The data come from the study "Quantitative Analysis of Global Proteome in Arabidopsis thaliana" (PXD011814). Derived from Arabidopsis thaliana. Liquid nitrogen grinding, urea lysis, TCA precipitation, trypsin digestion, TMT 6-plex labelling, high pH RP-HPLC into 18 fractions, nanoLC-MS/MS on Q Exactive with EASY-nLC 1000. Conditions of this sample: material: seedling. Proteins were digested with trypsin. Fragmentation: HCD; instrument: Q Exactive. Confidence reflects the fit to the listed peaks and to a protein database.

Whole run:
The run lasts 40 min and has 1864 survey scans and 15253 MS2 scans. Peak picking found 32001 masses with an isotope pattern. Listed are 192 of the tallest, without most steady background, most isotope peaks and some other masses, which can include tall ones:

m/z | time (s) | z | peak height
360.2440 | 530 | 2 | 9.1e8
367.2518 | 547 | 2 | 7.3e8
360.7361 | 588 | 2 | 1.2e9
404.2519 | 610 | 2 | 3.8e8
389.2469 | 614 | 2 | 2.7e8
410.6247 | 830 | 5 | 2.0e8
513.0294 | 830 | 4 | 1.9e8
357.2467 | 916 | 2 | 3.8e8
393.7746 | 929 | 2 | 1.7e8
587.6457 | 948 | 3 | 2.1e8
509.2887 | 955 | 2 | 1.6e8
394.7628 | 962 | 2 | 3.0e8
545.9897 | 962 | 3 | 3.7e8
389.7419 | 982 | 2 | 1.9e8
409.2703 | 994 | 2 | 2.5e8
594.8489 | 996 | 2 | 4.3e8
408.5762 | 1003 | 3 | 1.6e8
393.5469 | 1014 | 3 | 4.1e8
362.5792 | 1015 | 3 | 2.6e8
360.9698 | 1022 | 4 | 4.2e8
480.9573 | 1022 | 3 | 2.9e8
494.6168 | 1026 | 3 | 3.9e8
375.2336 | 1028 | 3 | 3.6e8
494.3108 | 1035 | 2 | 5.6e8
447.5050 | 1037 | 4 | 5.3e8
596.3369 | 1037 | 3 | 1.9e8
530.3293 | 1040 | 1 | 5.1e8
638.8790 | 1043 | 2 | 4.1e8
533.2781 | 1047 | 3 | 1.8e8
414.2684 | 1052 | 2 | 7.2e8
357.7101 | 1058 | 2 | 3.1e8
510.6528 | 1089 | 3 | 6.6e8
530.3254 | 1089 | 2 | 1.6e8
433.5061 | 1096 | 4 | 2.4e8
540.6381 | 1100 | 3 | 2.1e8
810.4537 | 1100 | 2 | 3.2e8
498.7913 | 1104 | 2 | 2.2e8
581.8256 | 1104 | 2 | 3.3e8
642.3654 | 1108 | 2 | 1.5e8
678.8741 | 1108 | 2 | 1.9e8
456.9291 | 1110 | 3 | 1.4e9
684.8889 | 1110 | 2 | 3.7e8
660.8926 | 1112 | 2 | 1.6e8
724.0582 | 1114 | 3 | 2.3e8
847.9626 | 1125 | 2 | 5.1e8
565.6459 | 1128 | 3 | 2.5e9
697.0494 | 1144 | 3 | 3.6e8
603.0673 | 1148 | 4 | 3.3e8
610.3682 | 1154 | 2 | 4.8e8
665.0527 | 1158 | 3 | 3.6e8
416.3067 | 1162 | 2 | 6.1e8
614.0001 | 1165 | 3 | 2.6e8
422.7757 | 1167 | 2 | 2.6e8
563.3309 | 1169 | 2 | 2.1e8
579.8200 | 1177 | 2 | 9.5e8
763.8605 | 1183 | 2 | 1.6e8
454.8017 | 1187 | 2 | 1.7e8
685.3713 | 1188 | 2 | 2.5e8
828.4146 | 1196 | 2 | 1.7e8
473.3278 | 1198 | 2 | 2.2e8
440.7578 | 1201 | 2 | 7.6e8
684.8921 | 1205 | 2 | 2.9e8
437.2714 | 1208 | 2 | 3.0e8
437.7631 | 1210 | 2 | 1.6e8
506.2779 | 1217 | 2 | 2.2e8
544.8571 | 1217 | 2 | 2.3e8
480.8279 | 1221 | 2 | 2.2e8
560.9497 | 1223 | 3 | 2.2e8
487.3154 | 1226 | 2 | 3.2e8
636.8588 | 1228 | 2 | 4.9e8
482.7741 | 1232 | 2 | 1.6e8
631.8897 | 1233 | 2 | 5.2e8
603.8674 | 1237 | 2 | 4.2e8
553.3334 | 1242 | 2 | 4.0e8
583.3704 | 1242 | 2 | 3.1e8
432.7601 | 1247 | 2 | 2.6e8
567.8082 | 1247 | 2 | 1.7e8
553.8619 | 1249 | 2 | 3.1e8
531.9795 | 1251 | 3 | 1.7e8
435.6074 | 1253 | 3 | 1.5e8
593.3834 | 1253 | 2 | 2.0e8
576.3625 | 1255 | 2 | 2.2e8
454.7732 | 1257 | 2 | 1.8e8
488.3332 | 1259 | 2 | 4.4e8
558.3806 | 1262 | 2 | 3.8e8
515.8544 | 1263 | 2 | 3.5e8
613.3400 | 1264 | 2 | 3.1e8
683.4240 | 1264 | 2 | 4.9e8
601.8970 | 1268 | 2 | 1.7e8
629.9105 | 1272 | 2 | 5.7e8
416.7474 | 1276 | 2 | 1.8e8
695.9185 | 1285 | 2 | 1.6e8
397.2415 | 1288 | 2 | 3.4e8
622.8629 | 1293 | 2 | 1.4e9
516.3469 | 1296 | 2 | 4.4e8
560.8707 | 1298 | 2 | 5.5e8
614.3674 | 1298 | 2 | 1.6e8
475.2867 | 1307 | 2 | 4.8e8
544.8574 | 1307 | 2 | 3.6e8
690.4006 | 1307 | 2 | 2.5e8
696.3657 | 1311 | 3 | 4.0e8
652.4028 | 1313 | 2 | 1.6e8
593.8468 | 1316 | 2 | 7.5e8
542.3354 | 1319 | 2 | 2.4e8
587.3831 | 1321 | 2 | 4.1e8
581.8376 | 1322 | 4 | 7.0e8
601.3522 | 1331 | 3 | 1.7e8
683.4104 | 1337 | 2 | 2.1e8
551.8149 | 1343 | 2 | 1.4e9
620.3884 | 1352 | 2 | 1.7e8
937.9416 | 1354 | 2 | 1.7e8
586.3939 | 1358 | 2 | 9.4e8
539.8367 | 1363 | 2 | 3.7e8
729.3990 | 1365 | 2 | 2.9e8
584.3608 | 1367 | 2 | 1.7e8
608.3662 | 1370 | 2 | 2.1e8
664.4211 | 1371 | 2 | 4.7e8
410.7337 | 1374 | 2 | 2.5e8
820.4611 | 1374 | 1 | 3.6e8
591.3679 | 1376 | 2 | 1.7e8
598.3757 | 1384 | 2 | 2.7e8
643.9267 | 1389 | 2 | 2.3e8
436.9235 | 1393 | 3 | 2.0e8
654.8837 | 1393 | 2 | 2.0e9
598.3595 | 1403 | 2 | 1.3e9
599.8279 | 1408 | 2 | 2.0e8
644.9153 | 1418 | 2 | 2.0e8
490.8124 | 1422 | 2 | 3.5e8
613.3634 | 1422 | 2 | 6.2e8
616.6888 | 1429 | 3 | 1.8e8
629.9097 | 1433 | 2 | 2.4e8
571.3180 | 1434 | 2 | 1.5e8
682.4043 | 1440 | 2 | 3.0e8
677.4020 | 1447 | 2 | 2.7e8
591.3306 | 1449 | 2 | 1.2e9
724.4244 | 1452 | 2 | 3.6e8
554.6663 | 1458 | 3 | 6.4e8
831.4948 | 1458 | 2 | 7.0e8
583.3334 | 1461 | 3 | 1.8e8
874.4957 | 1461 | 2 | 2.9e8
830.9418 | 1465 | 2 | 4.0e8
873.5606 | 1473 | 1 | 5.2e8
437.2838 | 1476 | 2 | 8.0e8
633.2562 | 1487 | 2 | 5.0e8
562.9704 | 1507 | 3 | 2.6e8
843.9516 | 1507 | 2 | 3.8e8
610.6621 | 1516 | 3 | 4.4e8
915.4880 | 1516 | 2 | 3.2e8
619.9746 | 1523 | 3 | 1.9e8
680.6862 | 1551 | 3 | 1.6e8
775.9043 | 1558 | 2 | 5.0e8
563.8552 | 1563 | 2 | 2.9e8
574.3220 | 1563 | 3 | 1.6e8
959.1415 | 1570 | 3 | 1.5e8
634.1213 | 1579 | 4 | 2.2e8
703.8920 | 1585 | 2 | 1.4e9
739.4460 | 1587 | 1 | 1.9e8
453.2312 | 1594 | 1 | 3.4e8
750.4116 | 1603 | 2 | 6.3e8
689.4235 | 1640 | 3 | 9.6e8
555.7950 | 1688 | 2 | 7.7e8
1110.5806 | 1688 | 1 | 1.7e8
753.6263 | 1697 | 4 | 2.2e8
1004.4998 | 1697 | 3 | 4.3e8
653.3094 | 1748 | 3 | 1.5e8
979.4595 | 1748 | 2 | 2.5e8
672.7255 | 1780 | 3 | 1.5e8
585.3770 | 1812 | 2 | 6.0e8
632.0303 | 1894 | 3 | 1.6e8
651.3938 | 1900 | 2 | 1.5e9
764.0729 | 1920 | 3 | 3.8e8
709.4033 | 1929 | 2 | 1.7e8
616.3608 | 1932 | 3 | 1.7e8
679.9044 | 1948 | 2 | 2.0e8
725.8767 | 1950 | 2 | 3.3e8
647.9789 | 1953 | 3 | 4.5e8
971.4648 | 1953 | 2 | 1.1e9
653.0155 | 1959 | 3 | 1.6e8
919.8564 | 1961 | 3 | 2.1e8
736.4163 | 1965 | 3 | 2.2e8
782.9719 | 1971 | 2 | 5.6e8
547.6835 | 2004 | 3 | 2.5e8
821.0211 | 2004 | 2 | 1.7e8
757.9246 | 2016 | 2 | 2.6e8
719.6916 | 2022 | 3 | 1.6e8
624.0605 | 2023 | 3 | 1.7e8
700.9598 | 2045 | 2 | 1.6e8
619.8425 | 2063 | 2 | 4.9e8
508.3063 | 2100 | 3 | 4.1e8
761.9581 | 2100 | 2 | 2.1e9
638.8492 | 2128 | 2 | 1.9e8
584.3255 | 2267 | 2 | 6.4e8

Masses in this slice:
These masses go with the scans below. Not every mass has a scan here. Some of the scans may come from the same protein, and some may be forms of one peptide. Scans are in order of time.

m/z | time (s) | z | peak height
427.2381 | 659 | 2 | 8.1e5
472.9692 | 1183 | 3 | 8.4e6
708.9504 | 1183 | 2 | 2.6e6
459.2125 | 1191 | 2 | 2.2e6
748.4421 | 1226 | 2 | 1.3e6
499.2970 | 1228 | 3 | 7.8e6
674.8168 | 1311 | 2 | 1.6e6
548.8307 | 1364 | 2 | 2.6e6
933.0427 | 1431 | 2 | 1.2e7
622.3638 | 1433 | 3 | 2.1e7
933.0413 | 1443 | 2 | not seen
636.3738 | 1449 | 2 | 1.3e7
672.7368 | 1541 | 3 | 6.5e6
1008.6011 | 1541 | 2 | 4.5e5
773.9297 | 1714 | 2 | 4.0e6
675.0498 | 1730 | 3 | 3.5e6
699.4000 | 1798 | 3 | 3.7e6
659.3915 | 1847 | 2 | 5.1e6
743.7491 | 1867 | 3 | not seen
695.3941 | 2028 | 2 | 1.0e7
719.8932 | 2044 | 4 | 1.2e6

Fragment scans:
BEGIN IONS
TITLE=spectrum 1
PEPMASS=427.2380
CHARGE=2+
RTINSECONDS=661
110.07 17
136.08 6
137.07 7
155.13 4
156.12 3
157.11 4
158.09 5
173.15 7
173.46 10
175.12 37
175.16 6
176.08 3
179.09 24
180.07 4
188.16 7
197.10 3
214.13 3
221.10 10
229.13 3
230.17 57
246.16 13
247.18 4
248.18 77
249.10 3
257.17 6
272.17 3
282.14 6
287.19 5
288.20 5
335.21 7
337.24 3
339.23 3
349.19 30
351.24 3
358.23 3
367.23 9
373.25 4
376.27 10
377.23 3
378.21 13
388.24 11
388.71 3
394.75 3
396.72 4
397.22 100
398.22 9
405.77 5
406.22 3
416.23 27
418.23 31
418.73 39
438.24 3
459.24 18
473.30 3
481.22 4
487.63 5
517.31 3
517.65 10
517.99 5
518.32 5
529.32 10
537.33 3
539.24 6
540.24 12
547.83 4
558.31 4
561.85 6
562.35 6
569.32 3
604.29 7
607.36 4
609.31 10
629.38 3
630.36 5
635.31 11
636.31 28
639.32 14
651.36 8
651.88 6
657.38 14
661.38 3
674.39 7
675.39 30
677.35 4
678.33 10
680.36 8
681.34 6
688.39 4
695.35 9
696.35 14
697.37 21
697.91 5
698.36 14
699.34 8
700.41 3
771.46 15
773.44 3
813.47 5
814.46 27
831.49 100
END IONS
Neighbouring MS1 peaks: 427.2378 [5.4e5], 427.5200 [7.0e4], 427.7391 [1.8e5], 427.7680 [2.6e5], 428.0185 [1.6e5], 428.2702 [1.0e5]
Marked peaks: none made
Peptide candidates: unassigned

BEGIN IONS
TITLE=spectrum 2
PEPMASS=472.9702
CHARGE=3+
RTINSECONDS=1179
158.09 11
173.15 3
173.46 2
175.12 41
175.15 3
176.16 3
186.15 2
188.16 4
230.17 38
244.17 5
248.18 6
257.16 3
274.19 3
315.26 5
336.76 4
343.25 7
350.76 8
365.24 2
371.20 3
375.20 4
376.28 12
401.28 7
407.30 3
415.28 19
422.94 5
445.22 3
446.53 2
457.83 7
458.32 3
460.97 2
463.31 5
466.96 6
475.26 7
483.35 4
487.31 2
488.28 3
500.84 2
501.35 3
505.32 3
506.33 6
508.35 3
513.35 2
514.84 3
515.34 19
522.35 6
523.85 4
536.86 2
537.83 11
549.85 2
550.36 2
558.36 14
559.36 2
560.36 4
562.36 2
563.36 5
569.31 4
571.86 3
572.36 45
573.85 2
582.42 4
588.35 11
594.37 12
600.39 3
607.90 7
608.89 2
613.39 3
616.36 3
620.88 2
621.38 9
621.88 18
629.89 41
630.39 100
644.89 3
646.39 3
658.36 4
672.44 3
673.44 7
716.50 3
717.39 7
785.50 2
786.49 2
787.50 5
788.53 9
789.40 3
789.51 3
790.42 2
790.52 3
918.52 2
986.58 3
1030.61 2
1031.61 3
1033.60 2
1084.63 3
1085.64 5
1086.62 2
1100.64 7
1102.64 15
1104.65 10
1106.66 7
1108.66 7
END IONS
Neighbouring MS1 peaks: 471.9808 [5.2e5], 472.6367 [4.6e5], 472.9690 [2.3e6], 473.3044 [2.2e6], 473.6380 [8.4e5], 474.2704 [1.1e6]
Marked peaks:
175.12,y1
274.19,y2
475.26,y4
588.35,y5
717.39,y6
537.83,y7++
343.25,b1
350.76,b2++
415.28,b3++
515.34,b5++
572.36,b6++
158.09,y1-NH3
257.16,y2-NH3
371.20,y3-NH3
463.31,b4-NH3++
506.33,b5-H2O++
563.36,b6-H2O++
315.26,a1
466.96,prec-H2O+++
600.39,internal K[+229.1629]EL
230.17,intact tag
Peptide candidates:
* [+229.1629]-LK[+229.1629]ELSNVR (99%)

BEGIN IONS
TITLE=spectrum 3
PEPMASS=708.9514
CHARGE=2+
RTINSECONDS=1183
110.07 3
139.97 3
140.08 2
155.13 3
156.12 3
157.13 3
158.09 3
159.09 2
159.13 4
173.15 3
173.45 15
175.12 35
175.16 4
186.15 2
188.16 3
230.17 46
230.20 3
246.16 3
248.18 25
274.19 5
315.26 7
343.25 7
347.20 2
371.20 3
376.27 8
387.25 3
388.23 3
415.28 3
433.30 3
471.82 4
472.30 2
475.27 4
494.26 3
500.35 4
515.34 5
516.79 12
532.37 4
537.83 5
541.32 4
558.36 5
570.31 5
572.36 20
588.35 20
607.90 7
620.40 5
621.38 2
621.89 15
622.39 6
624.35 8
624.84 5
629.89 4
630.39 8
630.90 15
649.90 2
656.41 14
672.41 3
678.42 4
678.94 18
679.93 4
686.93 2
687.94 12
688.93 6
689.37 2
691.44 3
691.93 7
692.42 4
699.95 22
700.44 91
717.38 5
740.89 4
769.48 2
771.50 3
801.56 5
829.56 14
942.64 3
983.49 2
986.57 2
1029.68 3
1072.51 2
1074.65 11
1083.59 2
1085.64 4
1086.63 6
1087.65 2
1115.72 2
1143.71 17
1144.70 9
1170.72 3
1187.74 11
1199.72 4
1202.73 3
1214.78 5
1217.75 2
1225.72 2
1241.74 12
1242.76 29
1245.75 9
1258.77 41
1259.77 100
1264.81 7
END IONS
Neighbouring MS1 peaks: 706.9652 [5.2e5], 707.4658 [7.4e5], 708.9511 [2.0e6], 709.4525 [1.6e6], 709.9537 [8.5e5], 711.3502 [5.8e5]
Same neutral mass as scan 2, at another charge and at about the same time. Recurring here: scan 2's b5++, b6++, y1, y2, y4, y5, y6 and y7++.
Marked peaks:
175.12,y1
274.19,y2
388.23,y3
475.27,y4
588.35,y5
717.38,y6
1074.65,y7
537.83,y7++
343.25,b1
829.56,b3
942.64,b4
471.82,b4++
1029.68,b5
515.34,b5++
1143.71,b6
572.36,b6++
621.89,b7++
158.09,y1-NH3
371.20,y3-NH3
315.26,a1
801.56,a3
1115.72,a6
699.95,prec-H2O++
700.44,prec-NH3++
230.17,intact tag
Peptide candidates:
* [+229.1629]-LK[+229.1629]ELSNVR (99%)

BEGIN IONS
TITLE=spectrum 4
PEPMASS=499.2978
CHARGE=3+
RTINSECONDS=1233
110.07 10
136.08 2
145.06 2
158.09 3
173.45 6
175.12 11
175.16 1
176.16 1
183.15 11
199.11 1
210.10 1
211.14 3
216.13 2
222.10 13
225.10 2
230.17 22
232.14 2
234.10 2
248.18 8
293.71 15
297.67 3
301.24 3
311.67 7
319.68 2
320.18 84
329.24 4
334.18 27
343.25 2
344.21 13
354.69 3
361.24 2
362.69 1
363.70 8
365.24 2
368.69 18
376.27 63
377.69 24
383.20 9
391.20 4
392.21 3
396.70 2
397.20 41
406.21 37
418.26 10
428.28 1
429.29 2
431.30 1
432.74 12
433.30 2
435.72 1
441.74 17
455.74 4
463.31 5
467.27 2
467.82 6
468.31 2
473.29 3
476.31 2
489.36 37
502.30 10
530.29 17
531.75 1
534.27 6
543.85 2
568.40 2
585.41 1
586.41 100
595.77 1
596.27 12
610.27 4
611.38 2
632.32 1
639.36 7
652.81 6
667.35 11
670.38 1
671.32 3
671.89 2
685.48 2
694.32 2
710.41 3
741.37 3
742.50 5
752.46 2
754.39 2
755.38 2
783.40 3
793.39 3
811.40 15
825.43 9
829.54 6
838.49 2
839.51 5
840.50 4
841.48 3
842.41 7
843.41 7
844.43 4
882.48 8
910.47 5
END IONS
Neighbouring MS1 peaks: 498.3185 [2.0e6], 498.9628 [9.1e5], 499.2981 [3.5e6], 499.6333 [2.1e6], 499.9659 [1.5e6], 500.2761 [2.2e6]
Marked peaks:
376.27,y1
489.36,y2
586.41,y3
293.71,y3++
685.48,y4
742.50,y5
829.54,y6
344.21,b1
530.29,b2
667.35,b3
334.18,b3++
754.39,b4
377.69,b4++
811.40,b5
406.21,b5++
910.47,b6
455.74,b6++
568.40,y3-H2O
368.69,b4-H2O++
793.39,b5-H2O
397.20,b5-H2O++
502.30,a2
882.48,a6
145.06,internal SG
183.15,internal PL-CO
211.14,internal PL
225.10,internal HS
110.07,H immonium
230.17,intact tag
Peptide candidates:
* [+229.1629]-NWHSGVPLK[+229.1629] (99%)

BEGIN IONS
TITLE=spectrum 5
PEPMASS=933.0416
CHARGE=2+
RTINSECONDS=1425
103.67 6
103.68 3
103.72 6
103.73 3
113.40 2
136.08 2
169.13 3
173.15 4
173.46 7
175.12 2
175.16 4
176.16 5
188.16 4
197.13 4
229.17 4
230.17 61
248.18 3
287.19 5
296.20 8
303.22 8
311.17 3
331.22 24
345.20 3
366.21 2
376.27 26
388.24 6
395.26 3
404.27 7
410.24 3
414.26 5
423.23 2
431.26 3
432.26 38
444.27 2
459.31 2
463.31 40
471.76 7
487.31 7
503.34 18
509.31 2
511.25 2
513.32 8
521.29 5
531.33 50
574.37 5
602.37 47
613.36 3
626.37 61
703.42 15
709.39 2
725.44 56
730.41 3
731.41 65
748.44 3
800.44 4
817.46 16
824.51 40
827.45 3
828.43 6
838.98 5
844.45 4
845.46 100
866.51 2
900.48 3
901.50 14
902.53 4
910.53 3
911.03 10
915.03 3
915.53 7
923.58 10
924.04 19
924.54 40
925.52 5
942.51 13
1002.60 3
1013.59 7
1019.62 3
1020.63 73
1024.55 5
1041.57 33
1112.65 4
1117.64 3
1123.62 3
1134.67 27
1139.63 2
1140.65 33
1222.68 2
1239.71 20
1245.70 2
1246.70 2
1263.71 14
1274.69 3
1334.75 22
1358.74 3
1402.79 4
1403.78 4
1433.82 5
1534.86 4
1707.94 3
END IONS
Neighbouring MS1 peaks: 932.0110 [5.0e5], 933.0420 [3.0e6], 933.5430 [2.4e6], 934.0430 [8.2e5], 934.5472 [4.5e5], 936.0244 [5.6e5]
Marked peaks:
376.27,y1
463.31,y2
626.37,y3
725.44,y4
824.51,y5
923.58,y6
1020.63,y7
1134.67,y8
1263.71,y9
1334.75,y10
1433.82,y11
1534.86,y12
331.22,b1
432.26,b2
531.33,b3
602.37,b4
731.41,b5
845.46,b6
942.51,b7
1041.57,b8
1140.65,b9
1239.71,b10
1117.64,y8-NH3
1245.70,y9-H2O
1246.70,y9-NH3
414.26,b2-H2O
513.32,b3-H2O
827.45,b6-H2O
828.43,b6-NH3
1024.55,b8-NH3
1123.62,b9-NH3
1222.68,b10-NH3
303.22,a1
404.27,a2
503.34,a3
703.42,a5
817.46,a6
1112.65,a9
924.04,prec-H2O++
924.54,prec-NH3++
169.13,internal PV-CO
197.13,internal PV
296.20,internal PVV
311.17,internal NPV
395.26,internal PVVV
410.24,internal NPVV
136.08,Y immonium
230.17,intact tag
Peptide candidates:
* [+229.1629]-TTVAENPVVVYSK[+229.1629] (99%)

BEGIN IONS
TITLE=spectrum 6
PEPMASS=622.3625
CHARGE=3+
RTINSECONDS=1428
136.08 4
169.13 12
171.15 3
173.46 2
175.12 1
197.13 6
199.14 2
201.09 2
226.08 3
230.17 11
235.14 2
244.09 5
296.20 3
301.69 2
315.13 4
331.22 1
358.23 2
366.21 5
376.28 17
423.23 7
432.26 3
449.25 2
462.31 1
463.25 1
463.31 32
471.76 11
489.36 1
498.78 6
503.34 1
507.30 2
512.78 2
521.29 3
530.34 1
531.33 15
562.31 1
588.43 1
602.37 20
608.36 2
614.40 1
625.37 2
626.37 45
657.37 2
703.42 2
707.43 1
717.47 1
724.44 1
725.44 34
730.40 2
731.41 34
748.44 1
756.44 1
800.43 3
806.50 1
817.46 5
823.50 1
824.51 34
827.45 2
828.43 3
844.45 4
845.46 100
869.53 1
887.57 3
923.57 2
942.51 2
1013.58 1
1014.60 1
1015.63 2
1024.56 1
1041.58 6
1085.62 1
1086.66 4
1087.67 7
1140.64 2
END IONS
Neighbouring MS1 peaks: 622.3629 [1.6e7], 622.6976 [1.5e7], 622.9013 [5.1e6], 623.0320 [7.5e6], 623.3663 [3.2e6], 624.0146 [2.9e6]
The same neutral mass as scan 5, at another charge and at about the same time. The peaks in common include scan 5's b8, b9, y1, y2, y3, y4, y5 and y6.
Marked peaks:
376.28,y1
463.31,y2
626.37,y3
725.44,y4
824.51,y5
923.57,y6
331.22,b1
432.26,b2
531.33,b3
602.37,b4
731.41,b5
845.46,b6
942.51,b7
1041.58,b8
1140.64,b9
608.36,y3-H2O
707.43,y4-H2O
806.50,y5-H2O
827.45,b6-H2O
828.43,b6-NH3
1024.56,b8-NH3
503.34,a3
703.42,a5
817.46,a6
1013.58,a8
169.13,internal PV-CO
171.15,internal VV-CO
197.13,internal PV
199.14,internal VV
201.09,internal AE
226.08,internal EN-H2O
244.09,internal EN
296.20,internal PVV
315.13,internal AEN
136.08,Y immonium
230.17,intact tag
Peptide candidates:
* [+229.1629]-TTVAENPVVVYSK[+229.1629] (99%)

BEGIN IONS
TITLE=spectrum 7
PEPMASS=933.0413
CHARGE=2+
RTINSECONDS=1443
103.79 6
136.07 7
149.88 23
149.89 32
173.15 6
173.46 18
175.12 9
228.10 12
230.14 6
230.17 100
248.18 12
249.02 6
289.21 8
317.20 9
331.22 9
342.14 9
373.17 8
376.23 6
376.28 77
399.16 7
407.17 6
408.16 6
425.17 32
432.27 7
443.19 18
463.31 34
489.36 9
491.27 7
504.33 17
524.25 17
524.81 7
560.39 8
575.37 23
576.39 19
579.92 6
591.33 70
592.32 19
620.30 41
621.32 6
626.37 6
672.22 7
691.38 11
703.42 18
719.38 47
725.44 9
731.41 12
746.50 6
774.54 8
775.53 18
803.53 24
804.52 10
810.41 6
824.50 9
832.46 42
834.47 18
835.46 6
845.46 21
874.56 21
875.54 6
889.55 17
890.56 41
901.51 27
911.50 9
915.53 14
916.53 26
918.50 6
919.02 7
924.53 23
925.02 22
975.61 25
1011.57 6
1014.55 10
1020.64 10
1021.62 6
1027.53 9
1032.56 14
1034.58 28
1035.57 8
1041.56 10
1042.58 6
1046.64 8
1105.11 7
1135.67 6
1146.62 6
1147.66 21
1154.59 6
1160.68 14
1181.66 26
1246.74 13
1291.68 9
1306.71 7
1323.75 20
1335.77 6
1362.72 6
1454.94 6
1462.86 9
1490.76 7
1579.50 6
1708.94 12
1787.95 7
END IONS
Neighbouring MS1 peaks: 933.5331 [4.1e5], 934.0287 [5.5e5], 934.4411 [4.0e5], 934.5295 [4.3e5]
The same precursor as scan 5 and at about the same time. The peaks in common include that scan's b6, b8, y1, y2, y3, y4, y5 and y7.
Marked peaks:
376.28,y1
463.31,y2
626.37,y3
725.44,y4
824.50,y5
1020.64,y7
331.22,b1
432.27,b2
731.41,b5
845.46,b6
1041.56,b8
703.42,a5
924.53,prec-NH3++
136.07,Y immonium
230.17,intact tag
Peptide candidates:
* [+229.1629]-TTVAENPVVVYSK[+229.1629] (99%)

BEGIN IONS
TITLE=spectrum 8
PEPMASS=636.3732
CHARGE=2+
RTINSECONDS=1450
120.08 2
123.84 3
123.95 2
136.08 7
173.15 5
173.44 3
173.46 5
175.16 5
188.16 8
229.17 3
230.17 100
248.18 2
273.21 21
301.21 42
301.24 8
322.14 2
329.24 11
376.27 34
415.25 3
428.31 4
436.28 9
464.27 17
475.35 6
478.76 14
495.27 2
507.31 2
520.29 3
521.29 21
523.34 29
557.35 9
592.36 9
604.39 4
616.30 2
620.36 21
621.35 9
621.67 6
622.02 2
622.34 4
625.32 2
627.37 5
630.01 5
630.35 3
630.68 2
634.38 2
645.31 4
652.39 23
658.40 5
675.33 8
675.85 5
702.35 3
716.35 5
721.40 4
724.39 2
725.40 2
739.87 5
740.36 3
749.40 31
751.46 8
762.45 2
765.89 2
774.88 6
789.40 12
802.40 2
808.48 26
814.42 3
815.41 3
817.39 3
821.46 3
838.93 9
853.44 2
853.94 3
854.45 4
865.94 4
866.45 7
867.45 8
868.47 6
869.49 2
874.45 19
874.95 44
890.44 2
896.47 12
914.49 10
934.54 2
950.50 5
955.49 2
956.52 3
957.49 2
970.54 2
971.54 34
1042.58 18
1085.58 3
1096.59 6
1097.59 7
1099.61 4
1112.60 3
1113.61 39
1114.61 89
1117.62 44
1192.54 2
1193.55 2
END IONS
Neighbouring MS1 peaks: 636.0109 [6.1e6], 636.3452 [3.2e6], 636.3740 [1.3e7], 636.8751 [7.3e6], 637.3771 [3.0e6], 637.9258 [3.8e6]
Marked peaks:
376.27,y1
523.34,y2
652.39,y3
751.46,y4
808.48,y5
971.54,y6
301.21,b1
464.27,b2
521.29,b3
620.36,b4
749.40,b5
896.47,b6
273.21,a1
436.28,a2
592.36,a4
627.37,prec-H2O++
120.08,F immonium
136.08,Y immonium
230.17,intact tag
Peptide candidates:
* [+229.1629]-AYGVEFK[+229.1629] (99%)

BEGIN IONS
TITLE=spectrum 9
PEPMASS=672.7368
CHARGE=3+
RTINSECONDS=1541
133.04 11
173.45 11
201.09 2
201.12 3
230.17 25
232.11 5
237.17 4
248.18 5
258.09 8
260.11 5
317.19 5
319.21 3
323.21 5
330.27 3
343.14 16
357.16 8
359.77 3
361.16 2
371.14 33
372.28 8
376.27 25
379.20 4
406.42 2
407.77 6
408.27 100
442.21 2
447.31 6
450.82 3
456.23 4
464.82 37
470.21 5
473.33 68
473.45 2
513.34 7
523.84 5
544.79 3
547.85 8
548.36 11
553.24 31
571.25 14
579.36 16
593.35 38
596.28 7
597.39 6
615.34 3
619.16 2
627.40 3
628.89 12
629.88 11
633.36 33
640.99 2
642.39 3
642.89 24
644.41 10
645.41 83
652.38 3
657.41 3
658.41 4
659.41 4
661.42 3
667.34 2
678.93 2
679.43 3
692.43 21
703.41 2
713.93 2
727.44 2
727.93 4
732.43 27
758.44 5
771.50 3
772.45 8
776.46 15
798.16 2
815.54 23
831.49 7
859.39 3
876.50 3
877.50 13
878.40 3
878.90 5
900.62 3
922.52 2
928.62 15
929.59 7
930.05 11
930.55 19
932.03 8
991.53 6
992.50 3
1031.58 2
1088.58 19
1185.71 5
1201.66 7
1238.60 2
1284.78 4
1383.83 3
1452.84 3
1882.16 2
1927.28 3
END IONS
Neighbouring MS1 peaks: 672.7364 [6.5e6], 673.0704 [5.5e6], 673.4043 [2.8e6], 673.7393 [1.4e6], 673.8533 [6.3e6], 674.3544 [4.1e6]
Marked peaks:
376.27,y1
473.33,y2
237.17,y2++
633.36,y3
317.19,y3++
732.43,y4
831.49,y5
991.53,y6
1088.58,y7
544.79,y7++
1201.66,y8
815.54,b3
408.27,b3++
928.62,b4
464.82,b4++
513.34,b5++
1185.71,b6
593.35,b6++
1284.78,b7
642.89,b7++
1383.83,b8
692.43,b8++
772.45,b9++
900.62,a4
232.11,internal C[+57.0215]V-CO
258.09,internal PC[+57.0215]
260.11,internal C[+57.0215]V
357.16,internal PC[+57.0215]V
456.23,internal PC[+57.0215]VV
133.04,C(cam) immonium
230.17,intact tag
Peptide candidates:
* [+229.1629]-LK[+229.1629]DIPC[+57.0215]VVC[+57.0215]PK[+229.1629] (99%)

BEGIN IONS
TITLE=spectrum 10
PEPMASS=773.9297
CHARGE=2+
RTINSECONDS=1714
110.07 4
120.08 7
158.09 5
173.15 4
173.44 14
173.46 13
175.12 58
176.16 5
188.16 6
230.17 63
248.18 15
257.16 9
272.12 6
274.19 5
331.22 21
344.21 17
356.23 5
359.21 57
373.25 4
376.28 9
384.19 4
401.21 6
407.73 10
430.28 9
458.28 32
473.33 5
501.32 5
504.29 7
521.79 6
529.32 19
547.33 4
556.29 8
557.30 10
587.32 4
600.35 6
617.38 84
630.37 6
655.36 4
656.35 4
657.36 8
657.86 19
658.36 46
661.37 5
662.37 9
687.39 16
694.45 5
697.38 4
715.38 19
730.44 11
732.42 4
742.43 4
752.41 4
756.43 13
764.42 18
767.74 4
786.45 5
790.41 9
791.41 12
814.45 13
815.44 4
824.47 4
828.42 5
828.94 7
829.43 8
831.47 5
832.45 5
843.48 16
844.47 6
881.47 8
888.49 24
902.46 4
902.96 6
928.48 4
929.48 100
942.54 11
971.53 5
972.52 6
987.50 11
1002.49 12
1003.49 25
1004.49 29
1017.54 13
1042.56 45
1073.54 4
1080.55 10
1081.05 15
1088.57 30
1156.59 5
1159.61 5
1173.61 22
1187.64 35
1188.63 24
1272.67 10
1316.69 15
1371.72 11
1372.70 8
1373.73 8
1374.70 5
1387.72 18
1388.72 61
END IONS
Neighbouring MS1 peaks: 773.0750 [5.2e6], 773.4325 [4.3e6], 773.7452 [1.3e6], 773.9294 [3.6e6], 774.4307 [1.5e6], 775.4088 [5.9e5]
Marked peaks:
175.12,y1
274.19,y2
504.29,y4
617.38,y5
732.42,y6
831.47,y7
888.49,y8
1017.54,y9
1088.57,y10
1187.64,y11
359.21,b1
458.28,b2
529.32,b3
658.36,b4
715.38,b5
814.45,b6
929.48,b7
1042.56,b8
1173.61,b9
1272.67,b10
1371.72,b11
158.09,y1-NH3
257.16,y2-NH3
356.23,y3-NH3
600.35,y5-NH3
407.73,y7-NH3++
697.38,b5-H2O
331.22,a1
430.28,a2
501.32,a3
630.37,a4
687.39,a5
786.45,a6
764.42,prec-H2O++
272.12,internal GVD
230.17,intact tag
Peptide candidates:
* [+229.1629]-EVAEGVDLMVVR as its M+1 isotope (99%)

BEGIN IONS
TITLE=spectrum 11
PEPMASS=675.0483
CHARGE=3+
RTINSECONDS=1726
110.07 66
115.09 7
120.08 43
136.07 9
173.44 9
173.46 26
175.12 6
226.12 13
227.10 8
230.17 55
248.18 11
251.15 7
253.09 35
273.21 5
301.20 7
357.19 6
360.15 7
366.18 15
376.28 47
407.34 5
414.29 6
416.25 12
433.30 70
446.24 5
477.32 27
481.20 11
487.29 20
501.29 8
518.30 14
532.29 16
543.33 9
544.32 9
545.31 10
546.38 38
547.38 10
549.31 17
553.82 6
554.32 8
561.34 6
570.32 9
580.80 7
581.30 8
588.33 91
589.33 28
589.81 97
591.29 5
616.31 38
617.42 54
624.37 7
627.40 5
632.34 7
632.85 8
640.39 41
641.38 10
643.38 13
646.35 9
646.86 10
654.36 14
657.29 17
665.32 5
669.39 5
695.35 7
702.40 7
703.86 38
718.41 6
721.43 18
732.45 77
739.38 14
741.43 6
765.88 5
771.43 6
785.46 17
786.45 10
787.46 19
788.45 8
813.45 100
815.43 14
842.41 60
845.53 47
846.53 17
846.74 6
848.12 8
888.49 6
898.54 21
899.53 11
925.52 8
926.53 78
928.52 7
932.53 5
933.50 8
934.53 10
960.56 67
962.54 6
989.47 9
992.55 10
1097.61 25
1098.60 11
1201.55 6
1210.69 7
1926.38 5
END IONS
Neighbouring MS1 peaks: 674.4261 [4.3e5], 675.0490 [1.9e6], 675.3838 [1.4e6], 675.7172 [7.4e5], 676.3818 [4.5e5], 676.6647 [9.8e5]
Marked peaks:
376.28,y1
433.30,y2
546.38,y3
617.42,y4
732.45,y5
845.53,y6
960.56,y7
1097.61,y8
549.31,y8++
1210.69,y9
718.41,y11++
416.25,b1
487.29,b2
588.33,b3
813.45,b5
926.53,b6
532.29,b7++
589.81,b8++
646.35,b9++
703.86,b10++
739.38,b11++
570.32,b3-H2O
580.80,b8-H2O++
581.30,b8-NH3++
695.35,b10-NH3++
815.43,b13-H2O++
226.12,internal PQ
253.09,internal HD
366.18,internal LHD
481.20,internal HDID
591.29,internal PQLHD
110.07,H immonium
230.17,intact tag
646.86,b9++ M+1
Peptide candidates:
* [+229.1629]-WATPQLHDIDALGK[+229.1629] (99%)

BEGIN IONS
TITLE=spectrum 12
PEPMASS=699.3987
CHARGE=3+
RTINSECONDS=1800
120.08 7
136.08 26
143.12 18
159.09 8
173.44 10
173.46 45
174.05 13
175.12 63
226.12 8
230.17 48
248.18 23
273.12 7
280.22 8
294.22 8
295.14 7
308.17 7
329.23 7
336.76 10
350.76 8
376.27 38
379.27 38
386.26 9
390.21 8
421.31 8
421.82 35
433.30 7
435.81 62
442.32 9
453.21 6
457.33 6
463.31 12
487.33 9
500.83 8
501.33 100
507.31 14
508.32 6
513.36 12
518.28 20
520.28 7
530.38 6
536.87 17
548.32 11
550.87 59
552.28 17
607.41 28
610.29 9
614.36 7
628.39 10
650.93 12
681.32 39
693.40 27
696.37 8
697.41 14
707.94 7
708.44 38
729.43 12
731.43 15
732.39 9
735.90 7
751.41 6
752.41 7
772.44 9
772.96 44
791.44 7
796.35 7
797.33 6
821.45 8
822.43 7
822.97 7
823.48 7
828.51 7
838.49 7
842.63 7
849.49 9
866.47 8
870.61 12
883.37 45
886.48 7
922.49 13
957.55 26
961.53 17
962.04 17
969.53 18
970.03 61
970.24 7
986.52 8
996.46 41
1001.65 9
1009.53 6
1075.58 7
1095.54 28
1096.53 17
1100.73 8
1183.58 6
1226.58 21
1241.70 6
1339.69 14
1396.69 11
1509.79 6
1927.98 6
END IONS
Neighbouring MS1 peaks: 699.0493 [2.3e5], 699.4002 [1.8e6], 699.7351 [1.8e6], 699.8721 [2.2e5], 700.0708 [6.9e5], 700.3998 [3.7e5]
Marked peaks:
175.12,y1
453.21,y3
552.28,y4
681.32,y5
796.35,y6
883.37,y7
996.46,y8
1095.54,y9
1226.58,y10
1396.69,y12
294.22,b1++
350.76,b2++
379.27,b3++
870.61,b4
435.81,b4++
1001.65,b5
501.33,b5++
1100.73,b6
550.87,b6++
607.41,b7++
650.93,b8++
708.44,b9++
772.96,b10++
961.53,b13++
273.12,y2-NH3
842.63,a4
693.40,prec-H2O+++
136.08,Y immonium
230.17,intact tag
Peptide candidates:
* [+229.1629]-K[+229.1629]LGIMVISDEVYDR (99%)

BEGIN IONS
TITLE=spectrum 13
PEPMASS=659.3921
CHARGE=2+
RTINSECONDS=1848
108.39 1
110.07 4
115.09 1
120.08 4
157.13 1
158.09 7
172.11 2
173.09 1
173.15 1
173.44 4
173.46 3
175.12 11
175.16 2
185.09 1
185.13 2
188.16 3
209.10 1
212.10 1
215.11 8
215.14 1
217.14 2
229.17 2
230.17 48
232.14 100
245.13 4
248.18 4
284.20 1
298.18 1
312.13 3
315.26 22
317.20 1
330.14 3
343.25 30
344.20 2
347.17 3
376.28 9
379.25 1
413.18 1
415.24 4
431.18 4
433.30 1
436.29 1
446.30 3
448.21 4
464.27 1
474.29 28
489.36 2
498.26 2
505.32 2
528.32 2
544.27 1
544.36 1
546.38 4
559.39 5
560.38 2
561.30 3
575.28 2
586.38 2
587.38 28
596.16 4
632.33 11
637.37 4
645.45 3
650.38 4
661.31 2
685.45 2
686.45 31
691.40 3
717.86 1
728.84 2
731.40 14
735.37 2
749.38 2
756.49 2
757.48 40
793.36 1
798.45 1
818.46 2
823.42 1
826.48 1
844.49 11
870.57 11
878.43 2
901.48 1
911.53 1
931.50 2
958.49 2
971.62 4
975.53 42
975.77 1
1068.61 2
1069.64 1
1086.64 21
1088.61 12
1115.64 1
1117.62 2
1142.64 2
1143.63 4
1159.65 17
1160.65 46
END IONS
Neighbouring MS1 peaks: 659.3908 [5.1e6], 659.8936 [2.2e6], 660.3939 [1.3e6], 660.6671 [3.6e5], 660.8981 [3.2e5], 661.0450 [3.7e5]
Marked peaks:
175.12,y1
232.14,y2
347.17,y3
448.21,y4
561.30,y5
632.33,y6
731.40,y7
844.49,y8
975.53,y9
343.25,b1
474.29,b2
587.38,b3
686.45,b4
757.48,b5
870.57,b6
971.62,b7
1086.64,b8
158.09,y1-NH3
215.11,y2-NH3
330.14,y3-NH3
431.18,y4-NH3
544.27,y5-NH3
826.48,y8-H2O
958.49,y9-NH3
315.26,a1
446.30,a2
559.39,a3
650.38,prec-H2O++
157.13,internal AI-CO
185.13,internal AI
215.14,internal IT
217.14,internal MI-CO
245.13,internal MI
284.20,internal IVA
344.20,internal MIV
415.24,internal MIVA
230.17,intact tag
Peptide candidates:
* [+229.1629]-IMIVAITDGR (99%)

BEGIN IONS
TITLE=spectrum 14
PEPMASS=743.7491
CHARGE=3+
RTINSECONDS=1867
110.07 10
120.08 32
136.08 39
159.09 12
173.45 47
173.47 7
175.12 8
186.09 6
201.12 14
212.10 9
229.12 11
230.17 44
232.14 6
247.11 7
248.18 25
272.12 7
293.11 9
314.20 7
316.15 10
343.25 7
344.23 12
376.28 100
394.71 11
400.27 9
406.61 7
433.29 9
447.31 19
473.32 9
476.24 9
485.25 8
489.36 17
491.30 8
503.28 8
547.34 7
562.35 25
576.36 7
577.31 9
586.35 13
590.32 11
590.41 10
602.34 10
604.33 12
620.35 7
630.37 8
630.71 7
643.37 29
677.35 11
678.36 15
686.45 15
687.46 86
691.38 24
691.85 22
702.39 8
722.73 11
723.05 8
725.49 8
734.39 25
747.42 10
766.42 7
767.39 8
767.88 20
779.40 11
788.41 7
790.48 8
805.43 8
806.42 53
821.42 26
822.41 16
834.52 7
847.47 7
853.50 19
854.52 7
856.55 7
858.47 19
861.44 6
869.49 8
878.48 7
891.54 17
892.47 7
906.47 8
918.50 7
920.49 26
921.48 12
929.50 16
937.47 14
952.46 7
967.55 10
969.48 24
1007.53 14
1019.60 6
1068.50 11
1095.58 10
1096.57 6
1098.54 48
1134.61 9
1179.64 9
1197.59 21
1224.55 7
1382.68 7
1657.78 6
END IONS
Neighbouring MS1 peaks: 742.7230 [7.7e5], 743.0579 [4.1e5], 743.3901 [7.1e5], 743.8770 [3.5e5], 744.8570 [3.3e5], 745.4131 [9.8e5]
Marked peaks:
376.28,y1
491.30,y2
620.35,y3
677.35,y4
734.39,y5
821.42,y6
920.49,y7
1134.61,y9
400.27,b2
586.35,b3
643.37,b4
853.50,b6
967.55,b7
602.34,y3-H2O
906.47,y15-H2O++
1179.64,b9-NH3
159.09,W immonium
230.17,intact tag
Peptide candidates:
* [+229.1629]-AVWGPLNQTIVSGGEDK[+229.1629] (99%)

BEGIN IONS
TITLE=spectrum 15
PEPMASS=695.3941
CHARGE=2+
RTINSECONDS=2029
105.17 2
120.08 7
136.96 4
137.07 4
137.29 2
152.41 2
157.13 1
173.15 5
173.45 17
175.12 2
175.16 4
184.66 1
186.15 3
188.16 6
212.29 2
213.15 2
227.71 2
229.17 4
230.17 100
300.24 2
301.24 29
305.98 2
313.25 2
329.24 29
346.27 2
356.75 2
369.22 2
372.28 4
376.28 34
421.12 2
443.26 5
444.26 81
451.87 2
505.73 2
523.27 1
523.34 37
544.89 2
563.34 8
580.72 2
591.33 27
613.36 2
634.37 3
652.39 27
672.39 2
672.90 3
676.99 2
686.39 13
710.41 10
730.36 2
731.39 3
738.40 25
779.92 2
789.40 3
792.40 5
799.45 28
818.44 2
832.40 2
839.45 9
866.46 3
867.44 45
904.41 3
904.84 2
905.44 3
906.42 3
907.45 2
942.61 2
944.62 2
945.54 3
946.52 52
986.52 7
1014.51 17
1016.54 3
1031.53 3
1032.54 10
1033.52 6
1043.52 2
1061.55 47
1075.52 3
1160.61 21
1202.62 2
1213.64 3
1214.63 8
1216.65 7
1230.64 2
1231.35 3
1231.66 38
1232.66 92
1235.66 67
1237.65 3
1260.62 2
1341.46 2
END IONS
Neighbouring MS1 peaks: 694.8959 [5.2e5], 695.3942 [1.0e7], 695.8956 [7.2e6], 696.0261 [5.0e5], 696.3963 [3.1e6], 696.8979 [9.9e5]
Marked peaks:
376.28,y1
523.34,y2
652.39,y3
799.45,y4
946.52,y5
1061.55,y6
329.24,b1
444.26,b2
591.33,b3
738.40,b4
867.44,b5
1014.51,b6
634.37,y3-H2O
301.24,a1
563.34,a3
710.41,a4
839.45,a5
986.52,a6
686.39,prec-H2O++
120.08,F immonium
230.17,intact tag
Peptide candidates:
* [+229.1629]-VDFFEFK[+229.1629] (99%)

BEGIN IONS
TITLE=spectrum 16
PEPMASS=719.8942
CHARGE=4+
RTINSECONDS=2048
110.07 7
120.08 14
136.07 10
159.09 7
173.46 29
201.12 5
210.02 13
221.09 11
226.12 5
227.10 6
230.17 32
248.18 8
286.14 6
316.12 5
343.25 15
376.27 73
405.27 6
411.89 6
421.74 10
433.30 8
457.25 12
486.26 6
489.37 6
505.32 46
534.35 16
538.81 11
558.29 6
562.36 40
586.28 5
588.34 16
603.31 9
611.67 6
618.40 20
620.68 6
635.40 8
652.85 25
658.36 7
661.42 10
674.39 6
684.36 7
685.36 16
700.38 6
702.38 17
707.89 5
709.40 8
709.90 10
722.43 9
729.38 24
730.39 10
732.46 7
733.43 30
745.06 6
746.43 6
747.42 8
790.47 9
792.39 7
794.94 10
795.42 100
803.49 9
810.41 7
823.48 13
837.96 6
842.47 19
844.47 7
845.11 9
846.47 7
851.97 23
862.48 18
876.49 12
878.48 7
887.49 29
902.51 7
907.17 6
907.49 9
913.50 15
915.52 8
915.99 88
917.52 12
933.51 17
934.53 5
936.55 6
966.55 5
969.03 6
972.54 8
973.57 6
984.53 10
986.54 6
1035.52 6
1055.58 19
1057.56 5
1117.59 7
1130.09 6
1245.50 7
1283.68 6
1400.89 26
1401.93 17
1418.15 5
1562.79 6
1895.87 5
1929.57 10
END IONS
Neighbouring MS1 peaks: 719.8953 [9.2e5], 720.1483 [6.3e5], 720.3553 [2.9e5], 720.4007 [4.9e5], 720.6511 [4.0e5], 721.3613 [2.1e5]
Marked peaks:
376.27,y1
505.32,y2
618.40,y3
733.43,y4
862.48,y5
933.51,y6
730.39,y12++
538.81,b6++
588.34,b7++
652.85,b8++
709.40,b9++
795.42,b11++
851.97,b12++
887.49,b13++
915.99,b14++
972.54,b15++
1130.09,b18++
844.47,y5-H2O
842.47,y14-H2O++
700.38,b9-H2O++
878.48,b13-H2O++
907.49,b14-NH3++
286.14,internal IGD
230.17,intact tag
709.90,b9++ M+1
Peptide candidates:
* [+229.1629]-SASDK[+229.1629]EVEIGDLAGLAEDLEK[+229.1629] (90%)

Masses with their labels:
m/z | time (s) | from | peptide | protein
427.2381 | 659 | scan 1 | unassigned | -
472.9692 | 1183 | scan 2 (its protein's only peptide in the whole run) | [+229.1629]-LK[+229.1629]ELSNVR | MORF8 (rests on one peptide)
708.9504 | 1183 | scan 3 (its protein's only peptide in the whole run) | [+229.1629]-LK[+229.1629]ELSNVR | MORF8 (rests on one peptide)
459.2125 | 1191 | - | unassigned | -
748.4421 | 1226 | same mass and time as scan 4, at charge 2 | [+229.1629]-NWHSGVPLK[+229.1629] | PTAC14
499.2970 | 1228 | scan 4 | [+229.1629]-NWHSGVPLK[+229.1629] | PTAC14
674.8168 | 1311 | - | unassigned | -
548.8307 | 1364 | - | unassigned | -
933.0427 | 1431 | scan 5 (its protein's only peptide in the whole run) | [+229.1629]-TTVAENPVVVYSK[+229.1629] | GRXS12 (rests on one peptide)
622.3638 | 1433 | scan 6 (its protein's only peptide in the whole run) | [+229.1629]-TTVAENPVVVYSK[+229.1629] | GRXS12 (rests on one peptide)
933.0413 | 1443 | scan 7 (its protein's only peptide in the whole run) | [+229.1629]-TTVAENPVVVYSK[+229.1629] | GRXS12 (rests on one peptide)
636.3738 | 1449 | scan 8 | [+229.1629]-AYGVEFK[+229.1629] | PTAC14
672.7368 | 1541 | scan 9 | [+229.1629]-LK[+229.1629]DIPC[+57.0215]VVC[+57.0215]PK[+229.1629] | SUR1
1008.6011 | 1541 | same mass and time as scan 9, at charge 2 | [+229.1629]-LK[+229.1629]DIPC[+57.0215]VVC[+57.0215]PK[+229.1629] | SUR1
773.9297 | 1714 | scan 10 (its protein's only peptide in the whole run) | [+229.1629]-EVAEGVDLMVVR as its M+1 isotope | IMDH2 (rests on one peptide)
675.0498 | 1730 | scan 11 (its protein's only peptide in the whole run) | [+229.1629]-WATPQLHDIDALGK[+229.1629] | SRF7 (rests on one peptide)
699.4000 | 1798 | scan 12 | [+229.1629]-K[+229.1629]LGIMVISDEVYDR | SUR1
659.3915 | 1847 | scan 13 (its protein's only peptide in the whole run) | [+229.1629]-IMIVAITDGR | CHLD (rests on one peptide)
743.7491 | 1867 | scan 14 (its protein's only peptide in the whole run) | [+229.1629]-AVWGPLNQTIVSGGEDK[+229.1629] | TIF3I1 (rests on one peptide)
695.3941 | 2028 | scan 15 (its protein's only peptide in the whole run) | [+229.1629]-VDFFEFK[+229.1629] | CML42 (or a close relative) (rests on one peptide)
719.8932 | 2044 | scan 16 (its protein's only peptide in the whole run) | [+229.1629]-SASDK[+229.1629]EVEIGDLAGLAEDLEK[+229.1629] | Tetratricopeptide SHNi-TPR domain-containing protein (A0A654FW96) (rests on one peptide)

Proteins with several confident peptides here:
- Scans 4 and 8: 2 peptides of Protein PLASTID TRANSCRIPTIONALLY ACTIVE 14 (PTAC14, Q84JF5). These scans cover residues 90-96 and 231-239 of its 483 residues.
- Scans 9 and 12: 2 peptides of S-alkyl-thiohydroximate lyase SUR1 (SUR1, Q9SIV0). These scans cover residues 235-248 and 354-364 of its 462 residues.